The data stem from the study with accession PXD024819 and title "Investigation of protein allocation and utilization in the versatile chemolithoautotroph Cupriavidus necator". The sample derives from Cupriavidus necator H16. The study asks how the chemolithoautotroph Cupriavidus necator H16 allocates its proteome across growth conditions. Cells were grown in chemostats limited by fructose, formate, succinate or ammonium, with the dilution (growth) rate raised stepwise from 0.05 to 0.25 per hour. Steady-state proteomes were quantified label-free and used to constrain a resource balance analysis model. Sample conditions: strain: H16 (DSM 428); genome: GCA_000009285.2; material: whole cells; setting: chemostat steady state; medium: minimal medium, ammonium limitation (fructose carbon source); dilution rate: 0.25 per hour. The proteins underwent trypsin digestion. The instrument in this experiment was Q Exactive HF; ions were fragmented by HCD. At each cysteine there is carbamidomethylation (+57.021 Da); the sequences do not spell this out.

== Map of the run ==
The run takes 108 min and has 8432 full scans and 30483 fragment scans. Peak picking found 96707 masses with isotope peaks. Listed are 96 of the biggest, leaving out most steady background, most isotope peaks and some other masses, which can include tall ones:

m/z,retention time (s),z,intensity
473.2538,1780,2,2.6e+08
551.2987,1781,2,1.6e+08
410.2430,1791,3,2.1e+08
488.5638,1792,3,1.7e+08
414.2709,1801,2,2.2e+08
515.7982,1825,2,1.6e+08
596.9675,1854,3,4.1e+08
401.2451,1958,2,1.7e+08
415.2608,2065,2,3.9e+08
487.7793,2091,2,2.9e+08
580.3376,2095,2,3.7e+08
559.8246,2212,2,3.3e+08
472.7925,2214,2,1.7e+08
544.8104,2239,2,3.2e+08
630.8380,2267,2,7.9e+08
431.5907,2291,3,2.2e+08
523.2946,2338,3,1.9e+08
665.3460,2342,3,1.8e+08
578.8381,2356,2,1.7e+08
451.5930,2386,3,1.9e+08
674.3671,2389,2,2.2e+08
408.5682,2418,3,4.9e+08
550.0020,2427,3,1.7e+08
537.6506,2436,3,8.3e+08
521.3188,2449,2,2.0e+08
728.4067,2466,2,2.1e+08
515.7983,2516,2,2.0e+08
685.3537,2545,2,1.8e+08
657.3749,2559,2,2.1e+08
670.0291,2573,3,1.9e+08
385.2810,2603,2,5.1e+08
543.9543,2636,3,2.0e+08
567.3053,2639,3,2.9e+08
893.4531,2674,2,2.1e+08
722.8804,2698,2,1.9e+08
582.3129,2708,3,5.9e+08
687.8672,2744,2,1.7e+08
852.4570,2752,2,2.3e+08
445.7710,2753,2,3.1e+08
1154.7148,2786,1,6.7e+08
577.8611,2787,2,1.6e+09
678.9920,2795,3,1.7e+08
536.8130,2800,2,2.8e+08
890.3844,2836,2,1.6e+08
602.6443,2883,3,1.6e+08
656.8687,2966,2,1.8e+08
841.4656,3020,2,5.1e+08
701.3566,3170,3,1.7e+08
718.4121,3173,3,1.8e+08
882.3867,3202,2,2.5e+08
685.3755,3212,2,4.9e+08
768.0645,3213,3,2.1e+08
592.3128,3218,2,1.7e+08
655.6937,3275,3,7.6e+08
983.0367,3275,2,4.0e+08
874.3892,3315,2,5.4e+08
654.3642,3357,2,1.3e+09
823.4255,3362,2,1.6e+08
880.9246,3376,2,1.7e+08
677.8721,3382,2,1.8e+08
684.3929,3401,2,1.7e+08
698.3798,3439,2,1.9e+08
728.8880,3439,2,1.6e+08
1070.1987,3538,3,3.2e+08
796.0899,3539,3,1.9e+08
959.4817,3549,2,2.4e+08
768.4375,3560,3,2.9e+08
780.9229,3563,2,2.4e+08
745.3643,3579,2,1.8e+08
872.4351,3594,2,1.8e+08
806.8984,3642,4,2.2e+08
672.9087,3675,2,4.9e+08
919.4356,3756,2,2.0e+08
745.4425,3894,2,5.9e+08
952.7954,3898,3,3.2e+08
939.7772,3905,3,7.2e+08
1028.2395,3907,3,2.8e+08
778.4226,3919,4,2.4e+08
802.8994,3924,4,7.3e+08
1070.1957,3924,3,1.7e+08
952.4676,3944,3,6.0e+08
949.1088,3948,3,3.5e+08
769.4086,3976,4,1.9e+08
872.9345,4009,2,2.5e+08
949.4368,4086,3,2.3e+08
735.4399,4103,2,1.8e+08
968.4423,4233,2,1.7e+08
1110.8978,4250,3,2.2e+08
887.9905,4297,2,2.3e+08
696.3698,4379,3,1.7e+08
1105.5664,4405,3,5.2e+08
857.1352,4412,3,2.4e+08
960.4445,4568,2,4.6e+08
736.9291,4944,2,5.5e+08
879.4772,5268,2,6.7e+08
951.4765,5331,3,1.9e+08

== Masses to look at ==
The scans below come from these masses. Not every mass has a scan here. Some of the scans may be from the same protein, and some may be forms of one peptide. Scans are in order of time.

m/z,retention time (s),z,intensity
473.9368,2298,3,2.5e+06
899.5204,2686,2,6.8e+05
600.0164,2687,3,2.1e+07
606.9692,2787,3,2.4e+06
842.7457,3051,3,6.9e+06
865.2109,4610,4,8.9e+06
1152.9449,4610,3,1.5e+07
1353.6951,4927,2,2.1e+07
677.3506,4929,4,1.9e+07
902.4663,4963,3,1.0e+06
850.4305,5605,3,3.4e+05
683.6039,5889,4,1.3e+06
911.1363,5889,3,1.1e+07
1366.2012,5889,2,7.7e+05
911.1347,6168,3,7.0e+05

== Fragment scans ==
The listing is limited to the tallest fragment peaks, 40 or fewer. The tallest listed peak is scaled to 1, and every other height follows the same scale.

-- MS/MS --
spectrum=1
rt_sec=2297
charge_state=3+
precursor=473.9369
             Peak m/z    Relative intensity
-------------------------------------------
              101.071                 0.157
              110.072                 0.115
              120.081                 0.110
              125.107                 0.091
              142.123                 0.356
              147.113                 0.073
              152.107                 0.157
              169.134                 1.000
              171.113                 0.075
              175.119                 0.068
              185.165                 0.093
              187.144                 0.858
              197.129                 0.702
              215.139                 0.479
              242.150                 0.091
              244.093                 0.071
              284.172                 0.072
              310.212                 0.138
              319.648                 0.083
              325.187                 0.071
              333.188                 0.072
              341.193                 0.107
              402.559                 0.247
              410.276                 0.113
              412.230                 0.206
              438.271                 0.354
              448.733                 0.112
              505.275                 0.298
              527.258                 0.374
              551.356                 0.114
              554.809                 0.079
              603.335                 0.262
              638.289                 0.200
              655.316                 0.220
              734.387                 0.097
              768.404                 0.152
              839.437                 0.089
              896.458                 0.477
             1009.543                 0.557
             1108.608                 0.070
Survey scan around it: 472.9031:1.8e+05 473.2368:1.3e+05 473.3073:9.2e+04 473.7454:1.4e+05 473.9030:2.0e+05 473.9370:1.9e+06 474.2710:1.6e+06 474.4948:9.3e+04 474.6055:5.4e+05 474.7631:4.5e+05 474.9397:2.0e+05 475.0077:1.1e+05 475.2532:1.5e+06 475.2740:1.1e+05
Match: LTPVLGALQDAGHK (confident, 99%)
From: Phosphogluconate dehydratase (edd1, Q0KCF2)
Peak labels: 187.144 a2; 197.129 b2-H2O; 1009.543 y10; 215.139 b2; 896.458 y9; 527.258 y5; 438.271 internal-PVLGA; 505.275 y10^2+; 603.335 y12^2+; 402.559 y12^3+; 655.316 y6; 412.230 y4; 638.289 y6-NH3; 101.071 imm Q; 768.404 y7; 310.212 internal-PVL; 110.072 imm H; 551.356 internal-PVLGAL; 448.733 y9^2+; 341.193 y3; 242.150 internal-LQ; 839.437 y8; 319.648 y6-NH3^2+; 554.809 y11^2+; 171.113 internal-LG; 147.113 y1; 284.172 y2; 244.093 internal-QD; 1108.608 y11

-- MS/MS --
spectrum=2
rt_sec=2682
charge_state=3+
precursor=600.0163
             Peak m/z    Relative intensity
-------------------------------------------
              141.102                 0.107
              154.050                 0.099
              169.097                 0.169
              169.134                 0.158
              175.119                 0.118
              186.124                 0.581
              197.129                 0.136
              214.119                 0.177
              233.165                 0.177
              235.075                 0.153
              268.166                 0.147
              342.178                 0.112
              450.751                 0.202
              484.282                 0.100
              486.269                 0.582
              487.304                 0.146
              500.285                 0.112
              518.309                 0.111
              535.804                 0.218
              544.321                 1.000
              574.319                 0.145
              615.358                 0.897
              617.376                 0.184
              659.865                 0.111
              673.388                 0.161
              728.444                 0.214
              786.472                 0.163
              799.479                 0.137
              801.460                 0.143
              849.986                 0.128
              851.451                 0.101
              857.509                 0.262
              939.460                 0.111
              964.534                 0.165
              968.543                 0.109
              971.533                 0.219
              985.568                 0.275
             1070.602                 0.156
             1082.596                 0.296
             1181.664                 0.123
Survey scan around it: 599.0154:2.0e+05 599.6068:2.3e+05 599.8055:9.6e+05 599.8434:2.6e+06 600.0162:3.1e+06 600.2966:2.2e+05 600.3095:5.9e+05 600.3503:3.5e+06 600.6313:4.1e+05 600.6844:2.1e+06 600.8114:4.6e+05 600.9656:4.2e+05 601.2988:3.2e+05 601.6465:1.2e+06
Match: VPAVIHVGPEALAGGALAR (confident, 99%)
From: Phosphogluconate dehydratase (edd1, Q0KCF2)
Peak labels: 544.321 y6; 615.358 y7; 1082.596 y12; 535.804 b11^2+; 728.444 y8; 617.376 b6; 169.097 internal-PA; 169.134 a2; 1070.602 b11; 268.166 b3; 487.304 y5; 801.460 y17^2+; 799.479 y9; 197.129 b2; 849.986 y18^2+; 1181.664 y13; 175.119 y1; 500.285 b10^2+; 518.309 internal-PAVIH; 659.865 y14^2+; 141.102 internal-PA-CO
Probably mixed in: NVQALVENLAK (2+, m/z 599.84): 214.119 b2; 342.178 b3; 574.319 y5; 673.388 y6; 786.472 y7; 857.509 y8; 985.568 y9

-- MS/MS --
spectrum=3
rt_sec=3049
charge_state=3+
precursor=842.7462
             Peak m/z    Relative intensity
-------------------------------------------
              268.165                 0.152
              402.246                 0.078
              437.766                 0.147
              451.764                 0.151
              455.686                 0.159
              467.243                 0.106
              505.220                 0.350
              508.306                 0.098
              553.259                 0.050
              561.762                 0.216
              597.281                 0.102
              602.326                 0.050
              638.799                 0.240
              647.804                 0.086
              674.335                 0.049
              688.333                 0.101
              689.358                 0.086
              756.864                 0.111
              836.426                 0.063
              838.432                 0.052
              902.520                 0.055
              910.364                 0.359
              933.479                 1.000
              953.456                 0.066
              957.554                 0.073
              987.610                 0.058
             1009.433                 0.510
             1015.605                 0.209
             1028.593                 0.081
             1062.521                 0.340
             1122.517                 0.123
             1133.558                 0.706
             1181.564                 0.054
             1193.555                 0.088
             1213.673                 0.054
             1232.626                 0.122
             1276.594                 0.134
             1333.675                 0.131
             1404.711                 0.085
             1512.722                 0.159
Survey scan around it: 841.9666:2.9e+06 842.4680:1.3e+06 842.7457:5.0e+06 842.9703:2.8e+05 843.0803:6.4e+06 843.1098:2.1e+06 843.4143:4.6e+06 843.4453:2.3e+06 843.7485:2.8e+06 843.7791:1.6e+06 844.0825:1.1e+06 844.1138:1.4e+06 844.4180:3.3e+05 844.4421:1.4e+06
Match: DGAAHSGDAQVLATVAEPFSAEGGLR (probable, 90%)
From: Phosphogluconate dehydratase (edd1, Q0KCF2)
Peak labels: 933.479 y9; 1133.558 y11; 1009.433 b11; 910.364 b10; 505.220 b11^2+; 1062.521 y10; 638.799 b14-H2O^2+; 561.762 b12^2+; 455.686 b10^2+; 1276.594 b14-H2O; 1333.675 y13; 1122.517 b12; 1232.626 y12; 467.243 y9^2+; 597.281 b13^2+; 688.333 b15-H2O^2+; 1193.555 b13; 647.804 b14^2+; 689.358 y7; 1404.711 y14; 402.246 y4; 836.426 y8; 602.326 y6

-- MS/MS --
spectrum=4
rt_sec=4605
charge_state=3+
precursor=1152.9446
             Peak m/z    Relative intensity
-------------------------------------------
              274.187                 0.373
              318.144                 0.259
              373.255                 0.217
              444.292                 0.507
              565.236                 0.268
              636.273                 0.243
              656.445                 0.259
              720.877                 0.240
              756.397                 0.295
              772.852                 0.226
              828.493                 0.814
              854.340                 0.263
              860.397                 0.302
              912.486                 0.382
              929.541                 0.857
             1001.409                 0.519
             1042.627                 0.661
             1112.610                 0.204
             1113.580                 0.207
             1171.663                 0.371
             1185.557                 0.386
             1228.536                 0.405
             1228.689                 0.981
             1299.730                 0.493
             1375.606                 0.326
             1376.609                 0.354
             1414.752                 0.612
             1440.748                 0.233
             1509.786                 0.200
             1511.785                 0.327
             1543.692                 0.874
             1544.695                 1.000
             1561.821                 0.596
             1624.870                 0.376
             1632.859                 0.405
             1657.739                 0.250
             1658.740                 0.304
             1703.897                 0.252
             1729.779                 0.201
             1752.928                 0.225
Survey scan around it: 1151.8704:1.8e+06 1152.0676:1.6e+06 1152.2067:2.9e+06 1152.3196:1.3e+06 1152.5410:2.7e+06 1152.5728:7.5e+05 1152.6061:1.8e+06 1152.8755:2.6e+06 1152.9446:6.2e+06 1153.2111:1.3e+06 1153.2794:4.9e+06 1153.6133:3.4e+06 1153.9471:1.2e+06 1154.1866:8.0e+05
Match: VVEAPVRVFDAQEALQAAFDAGELTGDLVAVVR as its M+1 isotope (confident, 99%)
From: Phosphogluconate dehydratase (edd1, Q0KCF2)
Peak labels: 1228.689 y12; 929.541 y9; 828.493 y8; 1042.627 y10; 1414.752 y14; 1561.821 y15; 444.292 y4; 1299.730 y13; 1632.859 y16; 912.486 b17^2+; 1624.870 b15; 274.187 y2; 1171.663 y11; 1511.785 b14; 756.397 b14^2+; 656.445 y6; 1703.897 y17; 720.877 b13^2+; 1440.748 b13; 1752.928 b16; 373.255 y3; 1112.610 b10

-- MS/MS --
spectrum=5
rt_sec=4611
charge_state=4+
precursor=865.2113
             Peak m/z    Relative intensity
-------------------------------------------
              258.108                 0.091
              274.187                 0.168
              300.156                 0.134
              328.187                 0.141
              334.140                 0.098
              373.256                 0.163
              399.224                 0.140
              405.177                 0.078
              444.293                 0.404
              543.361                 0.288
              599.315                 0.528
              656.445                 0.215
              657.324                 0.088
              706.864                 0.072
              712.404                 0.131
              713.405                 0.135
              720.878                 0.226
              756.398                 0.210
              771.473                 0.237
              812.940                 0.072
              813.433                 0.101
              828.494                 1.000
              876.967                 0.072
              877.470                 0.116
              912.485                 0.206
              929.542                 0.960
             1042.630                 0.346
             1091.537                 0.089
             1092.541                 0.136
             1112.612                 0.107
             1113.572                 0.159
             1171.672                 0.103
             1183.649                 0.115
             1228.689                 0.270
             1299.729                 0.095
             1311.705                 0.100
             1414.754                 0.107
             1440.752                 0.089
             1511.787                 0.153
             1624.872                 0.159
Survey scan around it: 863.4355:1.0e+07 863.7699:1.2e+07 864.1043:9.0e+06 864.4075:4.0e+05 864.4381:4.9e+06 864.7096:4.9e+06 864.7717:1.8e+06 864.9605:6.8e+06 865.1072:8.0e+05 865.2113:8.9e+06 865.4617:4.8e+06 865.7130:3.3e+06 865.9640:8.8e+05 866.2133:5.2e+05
Match: VVEAPVRVFDAQEALQAAFDAGELTGDLVAVVR as its M+2 isotope (confident, 99%)
From: Phosphogluconate dehydratase (edd1, Q0KCF2)
Peak labels: 828.494 y8; 929.542 y9; 444.293 y4; 1042.630 y10; 543.361 y5; 1228.689 y12; 771.473 y7; 720.878 b13^2+; 656.445 y6; 756.398 b14^2+; 912.485 b17^2+; 274.187 y2; 373.256 y3; 1624.872 b15; 1511.787 b14; 328.187 b3; 399.224 b4; 300.156 internal-VEA; 877.470 b16^2+ M+1; 1183.649 b11; 1414.754 y14; 1112.612 b10; 1171.672 y11; 1311.705 b12; 334.140 internal-FDA; 1299.729 y13; 258.108 internal-QE; 1440.752 b13; 405.177 internal-AAFD; 812.940 b15^2+; 876.967 b16^2+

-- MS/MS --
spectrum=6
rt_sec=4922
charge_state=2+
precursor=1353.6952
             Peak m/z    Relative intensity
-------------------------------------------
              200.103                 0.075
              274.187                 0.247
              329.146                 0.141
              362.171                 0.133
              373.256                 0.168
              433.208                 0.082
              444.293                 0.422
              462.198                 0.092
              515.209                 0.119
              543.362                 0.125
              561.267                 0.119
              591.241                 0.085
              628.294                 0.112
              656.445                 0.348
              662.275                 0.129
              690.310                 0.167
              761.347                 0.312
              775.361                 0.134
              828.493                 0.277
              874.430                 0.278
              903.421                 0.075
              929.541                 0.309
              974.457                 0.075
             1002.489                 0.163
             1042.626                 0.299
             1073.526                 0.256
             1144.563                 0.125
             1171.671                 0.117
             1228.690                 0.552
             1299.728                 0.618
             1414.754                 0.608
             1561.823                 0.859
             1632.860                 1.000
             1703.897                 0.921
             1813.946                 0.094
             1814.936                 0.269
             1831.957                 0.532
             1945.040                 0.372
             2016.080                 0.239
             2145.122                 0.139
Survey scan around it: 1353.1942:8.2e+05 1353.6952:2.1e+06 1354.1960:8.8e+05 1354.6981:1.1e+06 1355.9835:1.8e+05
Match: VFDAQEALQAAFDAGELTGDLVAVVR as its M+1 isotope (confident, 99%)
From: Phosphogluconate dehydratase (edd1, Q0KCF2)
Peak labels: 1632.860 y16; 1703.897 y17; 1561.823 y15; 1299.728 y13; 1414.754 y14; 1228.690 y12; 1831.957 y18; 444.293 y4; 1945.040 y19; 656.445 y6; 761.347 b7; 929.541 y9; 1042.626 y10; 874.430 b8; 828.493 y8; 1814.936 y18-NH3; 1073.526 b10; 274.187 y2; 2016.080 y20; 373.256 y3; 690.310 b6; 1002.489 b9; 329.146 internal-AQE; 2145.122 y21; 362.171 b3; 543.362 y5; 1144.563 b11; 561.267 b5; 1171.671 y11; 1813.946 y18-H2O; 462.198 internal-FDAQ; 433.208 b4; 200.103 internal-AQ

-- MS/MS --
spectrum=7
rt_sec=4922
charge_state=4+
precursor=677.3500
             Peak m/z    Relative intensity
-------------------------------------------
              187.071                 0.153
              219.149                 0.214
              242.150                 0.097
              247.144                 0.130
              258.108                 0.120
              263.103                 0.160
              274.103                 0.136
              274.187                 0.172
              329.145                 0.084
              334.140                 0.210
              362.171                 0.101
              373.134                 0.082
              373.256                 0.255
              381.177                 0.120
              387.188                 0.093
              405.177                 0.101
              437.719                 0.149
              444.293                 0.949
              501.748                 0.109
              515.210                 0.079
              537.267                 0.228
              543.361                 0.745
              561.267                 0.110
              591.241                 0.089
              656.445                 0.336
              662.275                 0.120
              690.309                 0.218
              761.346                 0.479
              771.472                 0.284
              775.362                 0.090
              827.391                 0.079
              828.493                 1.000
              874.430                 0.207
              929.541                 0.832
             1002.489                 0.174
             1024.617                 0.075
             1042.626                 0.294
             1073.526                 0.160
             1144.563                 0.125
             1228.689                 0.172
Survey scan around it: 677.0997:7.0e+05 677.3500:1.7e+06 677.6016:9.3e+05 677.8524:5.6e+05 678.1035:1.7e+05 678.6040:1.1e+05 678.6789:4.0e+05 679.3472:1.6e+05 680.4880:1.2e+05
Match: VFDAQEALQAAFDAGELTGDLVAVVR as its M+1 isotope (confident, 99%)
From: Phosphogluconate dehydratase (edd1, Q0KCF2)
Peak labels: 828.493 y8; 444.293 y4; 929.541 y9; 543.361 y5; 761.346 b7; 656.445 y6; 1042.626 y10; 771.472 y7; 373.256 y3; 690.309 b6; 219.149 a2; 334.140 internal-FDA; 874.430 b8; 1002.489 b9; 274.187 y2; 1228.689 y12; 263.103 internal-FD; 1073.526 b10; 187.071 internal-DA; 274.103 internal-TGD; 247.144 b2; 1144.563 b11; 258.108 internal-QE; 561.267 b5; 362.171 b3; 405.177 internal-AAFD; 242.150 internal-LQ; 387.188 internal-LTGD; 329.145 internal-AQE; 373.134 internal-DAGE; 1024.617 y10-H2O

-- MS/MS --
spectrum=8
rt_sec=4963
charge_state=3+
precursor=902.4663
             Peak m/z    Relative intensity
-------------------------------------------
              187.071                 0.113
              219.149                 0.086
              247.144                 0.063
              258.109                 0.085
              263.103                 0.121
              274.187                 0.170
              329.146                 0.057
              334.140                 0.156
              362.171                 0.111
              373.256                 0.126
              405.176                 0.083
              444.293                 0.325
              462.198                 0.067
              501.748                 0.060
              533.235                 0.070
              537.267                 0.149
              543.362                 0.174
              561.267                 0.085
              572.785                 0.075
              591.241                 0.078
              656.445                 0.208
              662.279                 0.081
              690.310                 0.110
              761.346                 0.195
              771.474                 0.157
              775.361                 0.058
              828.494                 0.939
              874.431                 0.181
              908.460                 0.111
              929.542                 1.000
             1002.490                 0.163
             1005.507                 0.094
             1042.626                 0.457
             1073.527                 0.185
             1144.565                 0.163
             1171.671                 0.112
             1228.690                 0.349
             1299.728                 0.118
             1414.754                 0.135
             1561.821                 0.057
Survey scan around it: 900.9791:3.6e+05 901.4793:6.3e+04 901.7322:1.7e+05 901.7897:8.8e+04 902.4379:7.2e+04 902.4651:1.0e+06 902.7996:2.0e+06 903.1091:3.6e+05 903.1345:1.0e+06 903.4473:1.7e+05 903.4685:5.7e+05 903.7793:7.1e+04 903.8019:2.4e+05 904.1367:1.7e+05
Match: VFDAQEALQAAFDAGELTGDLVAVVR (confident, 99%)
From: Phosphogluconate dehydratase (edd1, Q0KCF2)
Peak labels: 929.542 y9; 828.494 y8; 1042.626 y10; 1228.690 y12; 444.293 y4; 656.445 y6; 761.346 b7; 1073.527 b10; 874.431 b8; 543.362 y5; 274.187 y2; 1002.490 b9; 1144.565 b11; 771.474 y7; 334.140 internal-FDA; 1414.754 y14; 373.256 y3; 263.103 internal-FD; 1299.728 y13; 187.071 internal-DA; 1171.671 y11; 362.171 b3; 690.310 b6; 219.149 a2; 258.109 internal-QE; 561.267 b5; 405.176 internal-AAFD; 462.198 internal-FDAQ; 247.144 b2; 1561.821 y15; 329.146 internal-AQE

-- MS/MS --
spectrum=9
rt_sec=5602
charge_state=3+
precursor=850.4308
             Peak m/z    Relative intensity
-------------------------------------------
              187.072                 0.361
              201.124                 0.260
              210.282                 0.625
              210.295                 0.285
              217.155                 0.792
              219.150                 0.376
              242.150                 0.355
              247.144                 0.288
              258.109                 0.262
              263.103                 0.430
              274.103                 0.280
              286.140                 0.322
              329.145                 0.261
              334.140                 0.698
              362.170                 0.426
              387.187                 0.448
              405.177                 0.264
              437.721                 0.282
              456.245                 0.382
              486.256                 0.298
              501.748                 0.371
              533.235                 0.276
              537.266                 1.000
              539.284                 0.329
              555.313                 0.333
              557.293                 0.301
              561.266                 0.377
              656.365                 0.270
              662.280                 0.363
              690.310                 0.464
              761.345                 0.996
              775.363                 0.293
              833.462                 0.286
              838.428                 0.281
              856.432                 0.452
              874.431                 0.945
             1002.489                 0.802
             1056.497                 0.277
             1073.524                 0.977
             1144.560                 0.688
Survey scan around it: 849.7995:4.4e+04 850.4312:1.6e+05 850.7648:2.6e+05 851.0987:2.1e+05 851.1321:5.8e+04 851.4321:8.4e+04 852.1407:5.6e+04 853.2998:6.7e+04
Against scan 8, the neutral mass is about 156.11 Da lighter. Shared peaks include that scan's b3, b5, b6, b7, b8, b9, b10 and b11. Moved by the same mass: scan 8's y3 to 217.155 (y2 here).
Match: VFDAQEALQAAFDAGELTGDLVAVV (probable, 90%)
From: Phosphogluconate dehydratase (edd1, Q0KCF2)
Peak labels: 761.345 b7; 1073.524 b10; 874.431 b8; 1002.489 b9; 217.155 y2; 334.140 internal-FDA; 1144.560 b11; 690.310 b6; 387.187 internal-LTGD; 263.103 internal-FD; 362.170 b3; 561.266 b5; 219.150 a2; 187.072 internal-DA; 242.150 internal-LQ; 286.140 internal-GDL; 247.144 b2; 274.103 internal-TGD; 1056.497 b10-NH3; 405.177 internal-AAFD; 258.109 internal-QE; 329.145 internal-AQE

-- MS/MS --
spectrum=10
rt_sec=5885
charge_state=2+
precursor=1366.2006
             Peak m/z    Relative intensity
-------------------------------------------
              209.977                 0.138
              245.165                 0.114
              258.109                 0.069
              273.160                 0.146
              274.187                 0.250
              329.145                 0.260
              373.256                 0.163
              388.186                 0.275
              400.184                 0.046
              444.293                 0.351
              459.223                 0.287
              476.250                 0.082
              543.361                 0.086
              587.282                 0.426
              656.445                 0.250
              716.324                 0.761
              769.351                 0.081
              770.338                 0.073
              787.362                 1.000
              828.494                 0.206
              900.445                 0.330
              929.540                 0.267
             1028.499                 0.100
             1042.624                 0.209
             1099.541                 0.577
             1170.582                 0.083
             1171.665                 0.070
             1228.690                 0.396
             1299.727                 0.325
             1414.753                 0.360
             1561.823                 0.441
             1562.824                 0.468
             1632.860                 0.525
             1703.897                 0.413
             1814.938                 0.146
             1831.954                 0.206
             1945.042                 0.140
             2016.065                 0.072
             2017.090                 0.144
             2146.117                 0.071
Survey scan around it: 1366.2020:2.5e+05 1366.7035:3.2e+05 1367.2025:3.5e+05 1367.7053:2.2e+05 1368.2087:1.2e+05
Compared with scan 8, the neutral mass is about 26.01 Da heavier. Recurring here: that scan's y8, y9, y10, y11, y12, y13, y14 and y15. Shifted by that mass: scan 8's b2 to 273.160, b3 to 388.186, b5 to 587.282, b6 to 716.324, b7 to 787.362.
Match: [+26.0157]-VFDAQEALQAAFDAGELTGDLVAVVR (probable, 85%)
From: Phosphogluconate dehydratase (edd1, Q0KCF2)
Peak labels: 787.362 b7; 716.324 b6; 1099.541 b10; 1632.860 y16; 1562.824 y15 M+1; 1561.823 y15; 587.282 b5; 1703.897 y17; 1228.690 y12; 1414.753 y14; 444.293 y4; 900.445 b8; 1299.727 y13; 459.223 b4; 388.186 b3; 929.540 y9; 329.145 internal-AQE; 274.187 y2; 656.445 y6; 1042.624 y10; 828.494 y8; 1831.954 y18; 373.256 y3; 273.160 b2; 1814.938 y18-NH3; 1945.042 y19; 245.165 a2; 1028.499 b9; 543.361 y5; 1170.582 b11; 769.351 b7-H2O; 770.338 b7-NH3; 2016.065 y20; 1171.665 y11; 258.109 internal-QE; 400.184 internal-AQEA

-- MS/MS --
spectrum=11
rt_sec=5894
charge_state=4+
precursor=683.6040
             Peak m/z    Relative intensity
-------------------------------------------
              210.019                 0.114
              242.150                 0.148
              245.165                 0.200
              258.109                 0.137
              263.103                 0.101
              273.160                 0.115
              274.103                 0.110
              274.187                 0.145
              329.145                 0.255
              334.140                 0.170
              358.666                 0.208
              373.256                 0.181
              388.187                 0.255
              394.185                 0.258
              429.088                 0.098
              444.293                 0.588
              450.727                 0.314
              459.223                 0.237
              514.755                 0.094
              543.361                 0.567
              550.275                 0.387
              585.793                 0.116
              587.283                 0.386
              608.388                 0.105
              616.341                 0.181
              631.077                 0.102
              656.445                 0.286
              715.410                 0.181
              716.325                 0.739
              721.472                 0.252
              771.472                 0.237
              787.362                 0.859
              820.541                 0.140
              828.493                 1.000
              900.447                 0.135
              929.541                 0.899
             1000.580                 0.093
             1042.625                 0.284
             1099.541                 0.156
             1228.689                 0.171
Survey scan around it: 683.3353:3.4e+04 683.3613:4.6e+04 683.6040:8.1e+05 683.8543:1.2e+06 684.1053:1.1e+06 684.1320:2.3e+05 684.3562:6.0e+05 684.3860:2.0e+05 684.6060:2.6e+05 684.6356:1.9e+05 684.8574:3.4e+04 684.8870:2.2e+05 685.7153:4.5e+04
The same neutral mass as scan 10, in a different charge state and at about the same time. Recurring here: that scan's y3, y4, y5, y6, y8, y9, y10 and y12.
Match: [+26.0157]-VFDAQEALQAAFDAGELTGDLVAVVR (probable, 85%)
From: Phosphogluconate dehydratase (edd1, Q0KCF2)
Peak labels: 828.493 y8; 929.541 y9; 787.362 b7; 716.325 b6; 444.293 y4; 543.361 y5; 587.283 b5; 656.445 y6; 1042.625 y10; 329.145 internal-AQE; 388.187 b3; 771.472 y7; 459.223 b4; 245.165 a2; 373.256 y3; 1228.689 y12; 334.140 internal-FDA; 1099.541 b10; 242.150 internal-LQ; 274.187 y2; 258.109 internal-QE; 900.447 b8; 273.160 b2; 274.103 internal-TGD; 263.103 internal-FD

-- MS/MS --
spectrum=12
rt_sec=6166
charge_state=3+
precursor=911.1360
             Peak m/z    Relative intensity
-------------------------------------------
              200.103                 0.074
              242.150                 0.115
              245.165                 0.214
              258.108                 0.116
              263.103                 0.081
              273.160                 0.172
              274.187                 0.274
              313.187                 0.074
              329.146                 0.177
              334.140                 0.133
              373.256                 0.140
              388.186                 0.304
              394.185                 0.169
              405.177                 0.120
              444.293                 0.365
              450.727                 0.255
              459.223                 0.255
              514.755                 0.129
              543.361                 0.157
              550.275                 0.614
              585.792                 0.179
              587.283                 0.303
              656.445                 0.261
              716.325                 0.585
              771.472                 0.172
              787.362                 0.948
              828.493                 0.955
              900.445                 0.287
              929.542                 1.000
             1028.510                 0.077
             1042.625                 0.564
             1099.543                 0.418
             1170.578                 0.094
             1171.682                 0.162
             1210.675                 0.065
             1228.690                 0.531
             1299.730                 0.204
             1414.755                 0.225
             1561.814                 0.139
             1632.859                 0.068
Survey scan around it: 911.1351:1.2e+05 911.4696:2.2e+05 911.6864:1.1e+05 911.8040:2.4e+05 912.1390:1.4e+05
The same neutral mass as scan 10, in a different charge state, but 5 min later. Shared peaks include that scan's y8, y9, y10, y12, y13, y14, y15 and y16.
Match: [+26.0157]-VFDAQEALQAAFDAGELTGDLVAVVR (likely, 80%)
From: Phosphogluconate dehydratase (edd1, Q0KCF2), if the peptide is right
Peak labels: 929.542 y9; 828.493 y8; 787.362 b7; 716.325 b6; 1042.625 y10; 1228.690 y12; 1099.543 b10; 444.293 y4; 388.186 b3; 587.283 b5; 900.445 b8; 274.187 y2; 656.445 y6; 459.223 b4; 1414.755 y14; 245.165 a2; 1299.730 y13; 329.146 internal-AQE; 273.160 b2; 771.472 y7; 543.361 y5; 373.256 y3; 1561.814 y15; 334.140 internal-FDA; 405.177 internal-AAFD; 258.108 internal-QE; 242.150 internal-LQ; 1170.578 b11; 263.103 internal-FD; 1028.510 b9; 200.103 internal-AQ; 313.187 internal-ALQ; 1632.859 y16; 1210.675 y12-H2O

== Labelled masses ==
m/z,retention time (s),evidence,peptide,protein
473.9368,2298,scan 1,LTPVLGALQDAGHK,edd1
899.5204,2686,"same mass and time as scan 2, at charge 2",VPAVIHVGPEALAGGALAR,edd1
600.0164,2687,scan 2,VPAVIHVGPEALAGGALAR,edd1
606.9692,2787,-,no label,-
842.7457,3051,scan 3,DGAAHSGDAQVLATVAEPFSAEGGLR,edd1
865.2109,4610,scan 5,VVEAPVRVFDAQEALQAAFDAGELTGDLVAVVR as its M+2 isotope,edd1
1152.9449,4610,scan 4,VVEAPVRVFDAQEALQAAFDAGELTGDLVAVVR as its M+1 isotope,edd1
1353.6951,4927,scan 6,VFDAQEALQAAFDAGELTGDLVAVVR as its M+1 isotope,edd1
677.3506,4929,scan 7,VFDAQEALQAAFDAGELTGDLVAVVR as its M+1 isotope,edd1
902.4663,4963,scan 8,VFDAQEALQAAFDAGELTGDLVAVVR,edd1
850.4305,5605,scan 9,VFDAQEALQAAFDAGELTGDLVAVV,edd1
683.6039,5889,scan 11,[+26.0157]-VFDAQEALQAAFDAGELTGDLVAVVR,edd1
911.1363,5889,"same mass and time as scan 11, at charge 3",[+26.0157]-VFDAQEALQAAFDAGELTGDLVAVVR,edd1
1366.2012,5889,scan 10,[+26.0157]-VFDAQEALQAAFDAGELTGDLVAVVR,edd1
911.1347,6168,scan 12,[+26.0157]-VFDAQEALQAAFDAGELTGDLVAVVR (uncertain),"edd1, if the peptide is right"

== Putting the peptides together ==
- Scans 1, 2, 3, 4, 5, 6, 7, 8, 9, 10 and 11: 6 peptides of Phosphogluconate dehydratase (edd1, Q0KCF2). These scans cover residues 400-425, 447-479, 494-507 and 523-541 of its 631 residues. Scan 12 may belong here too.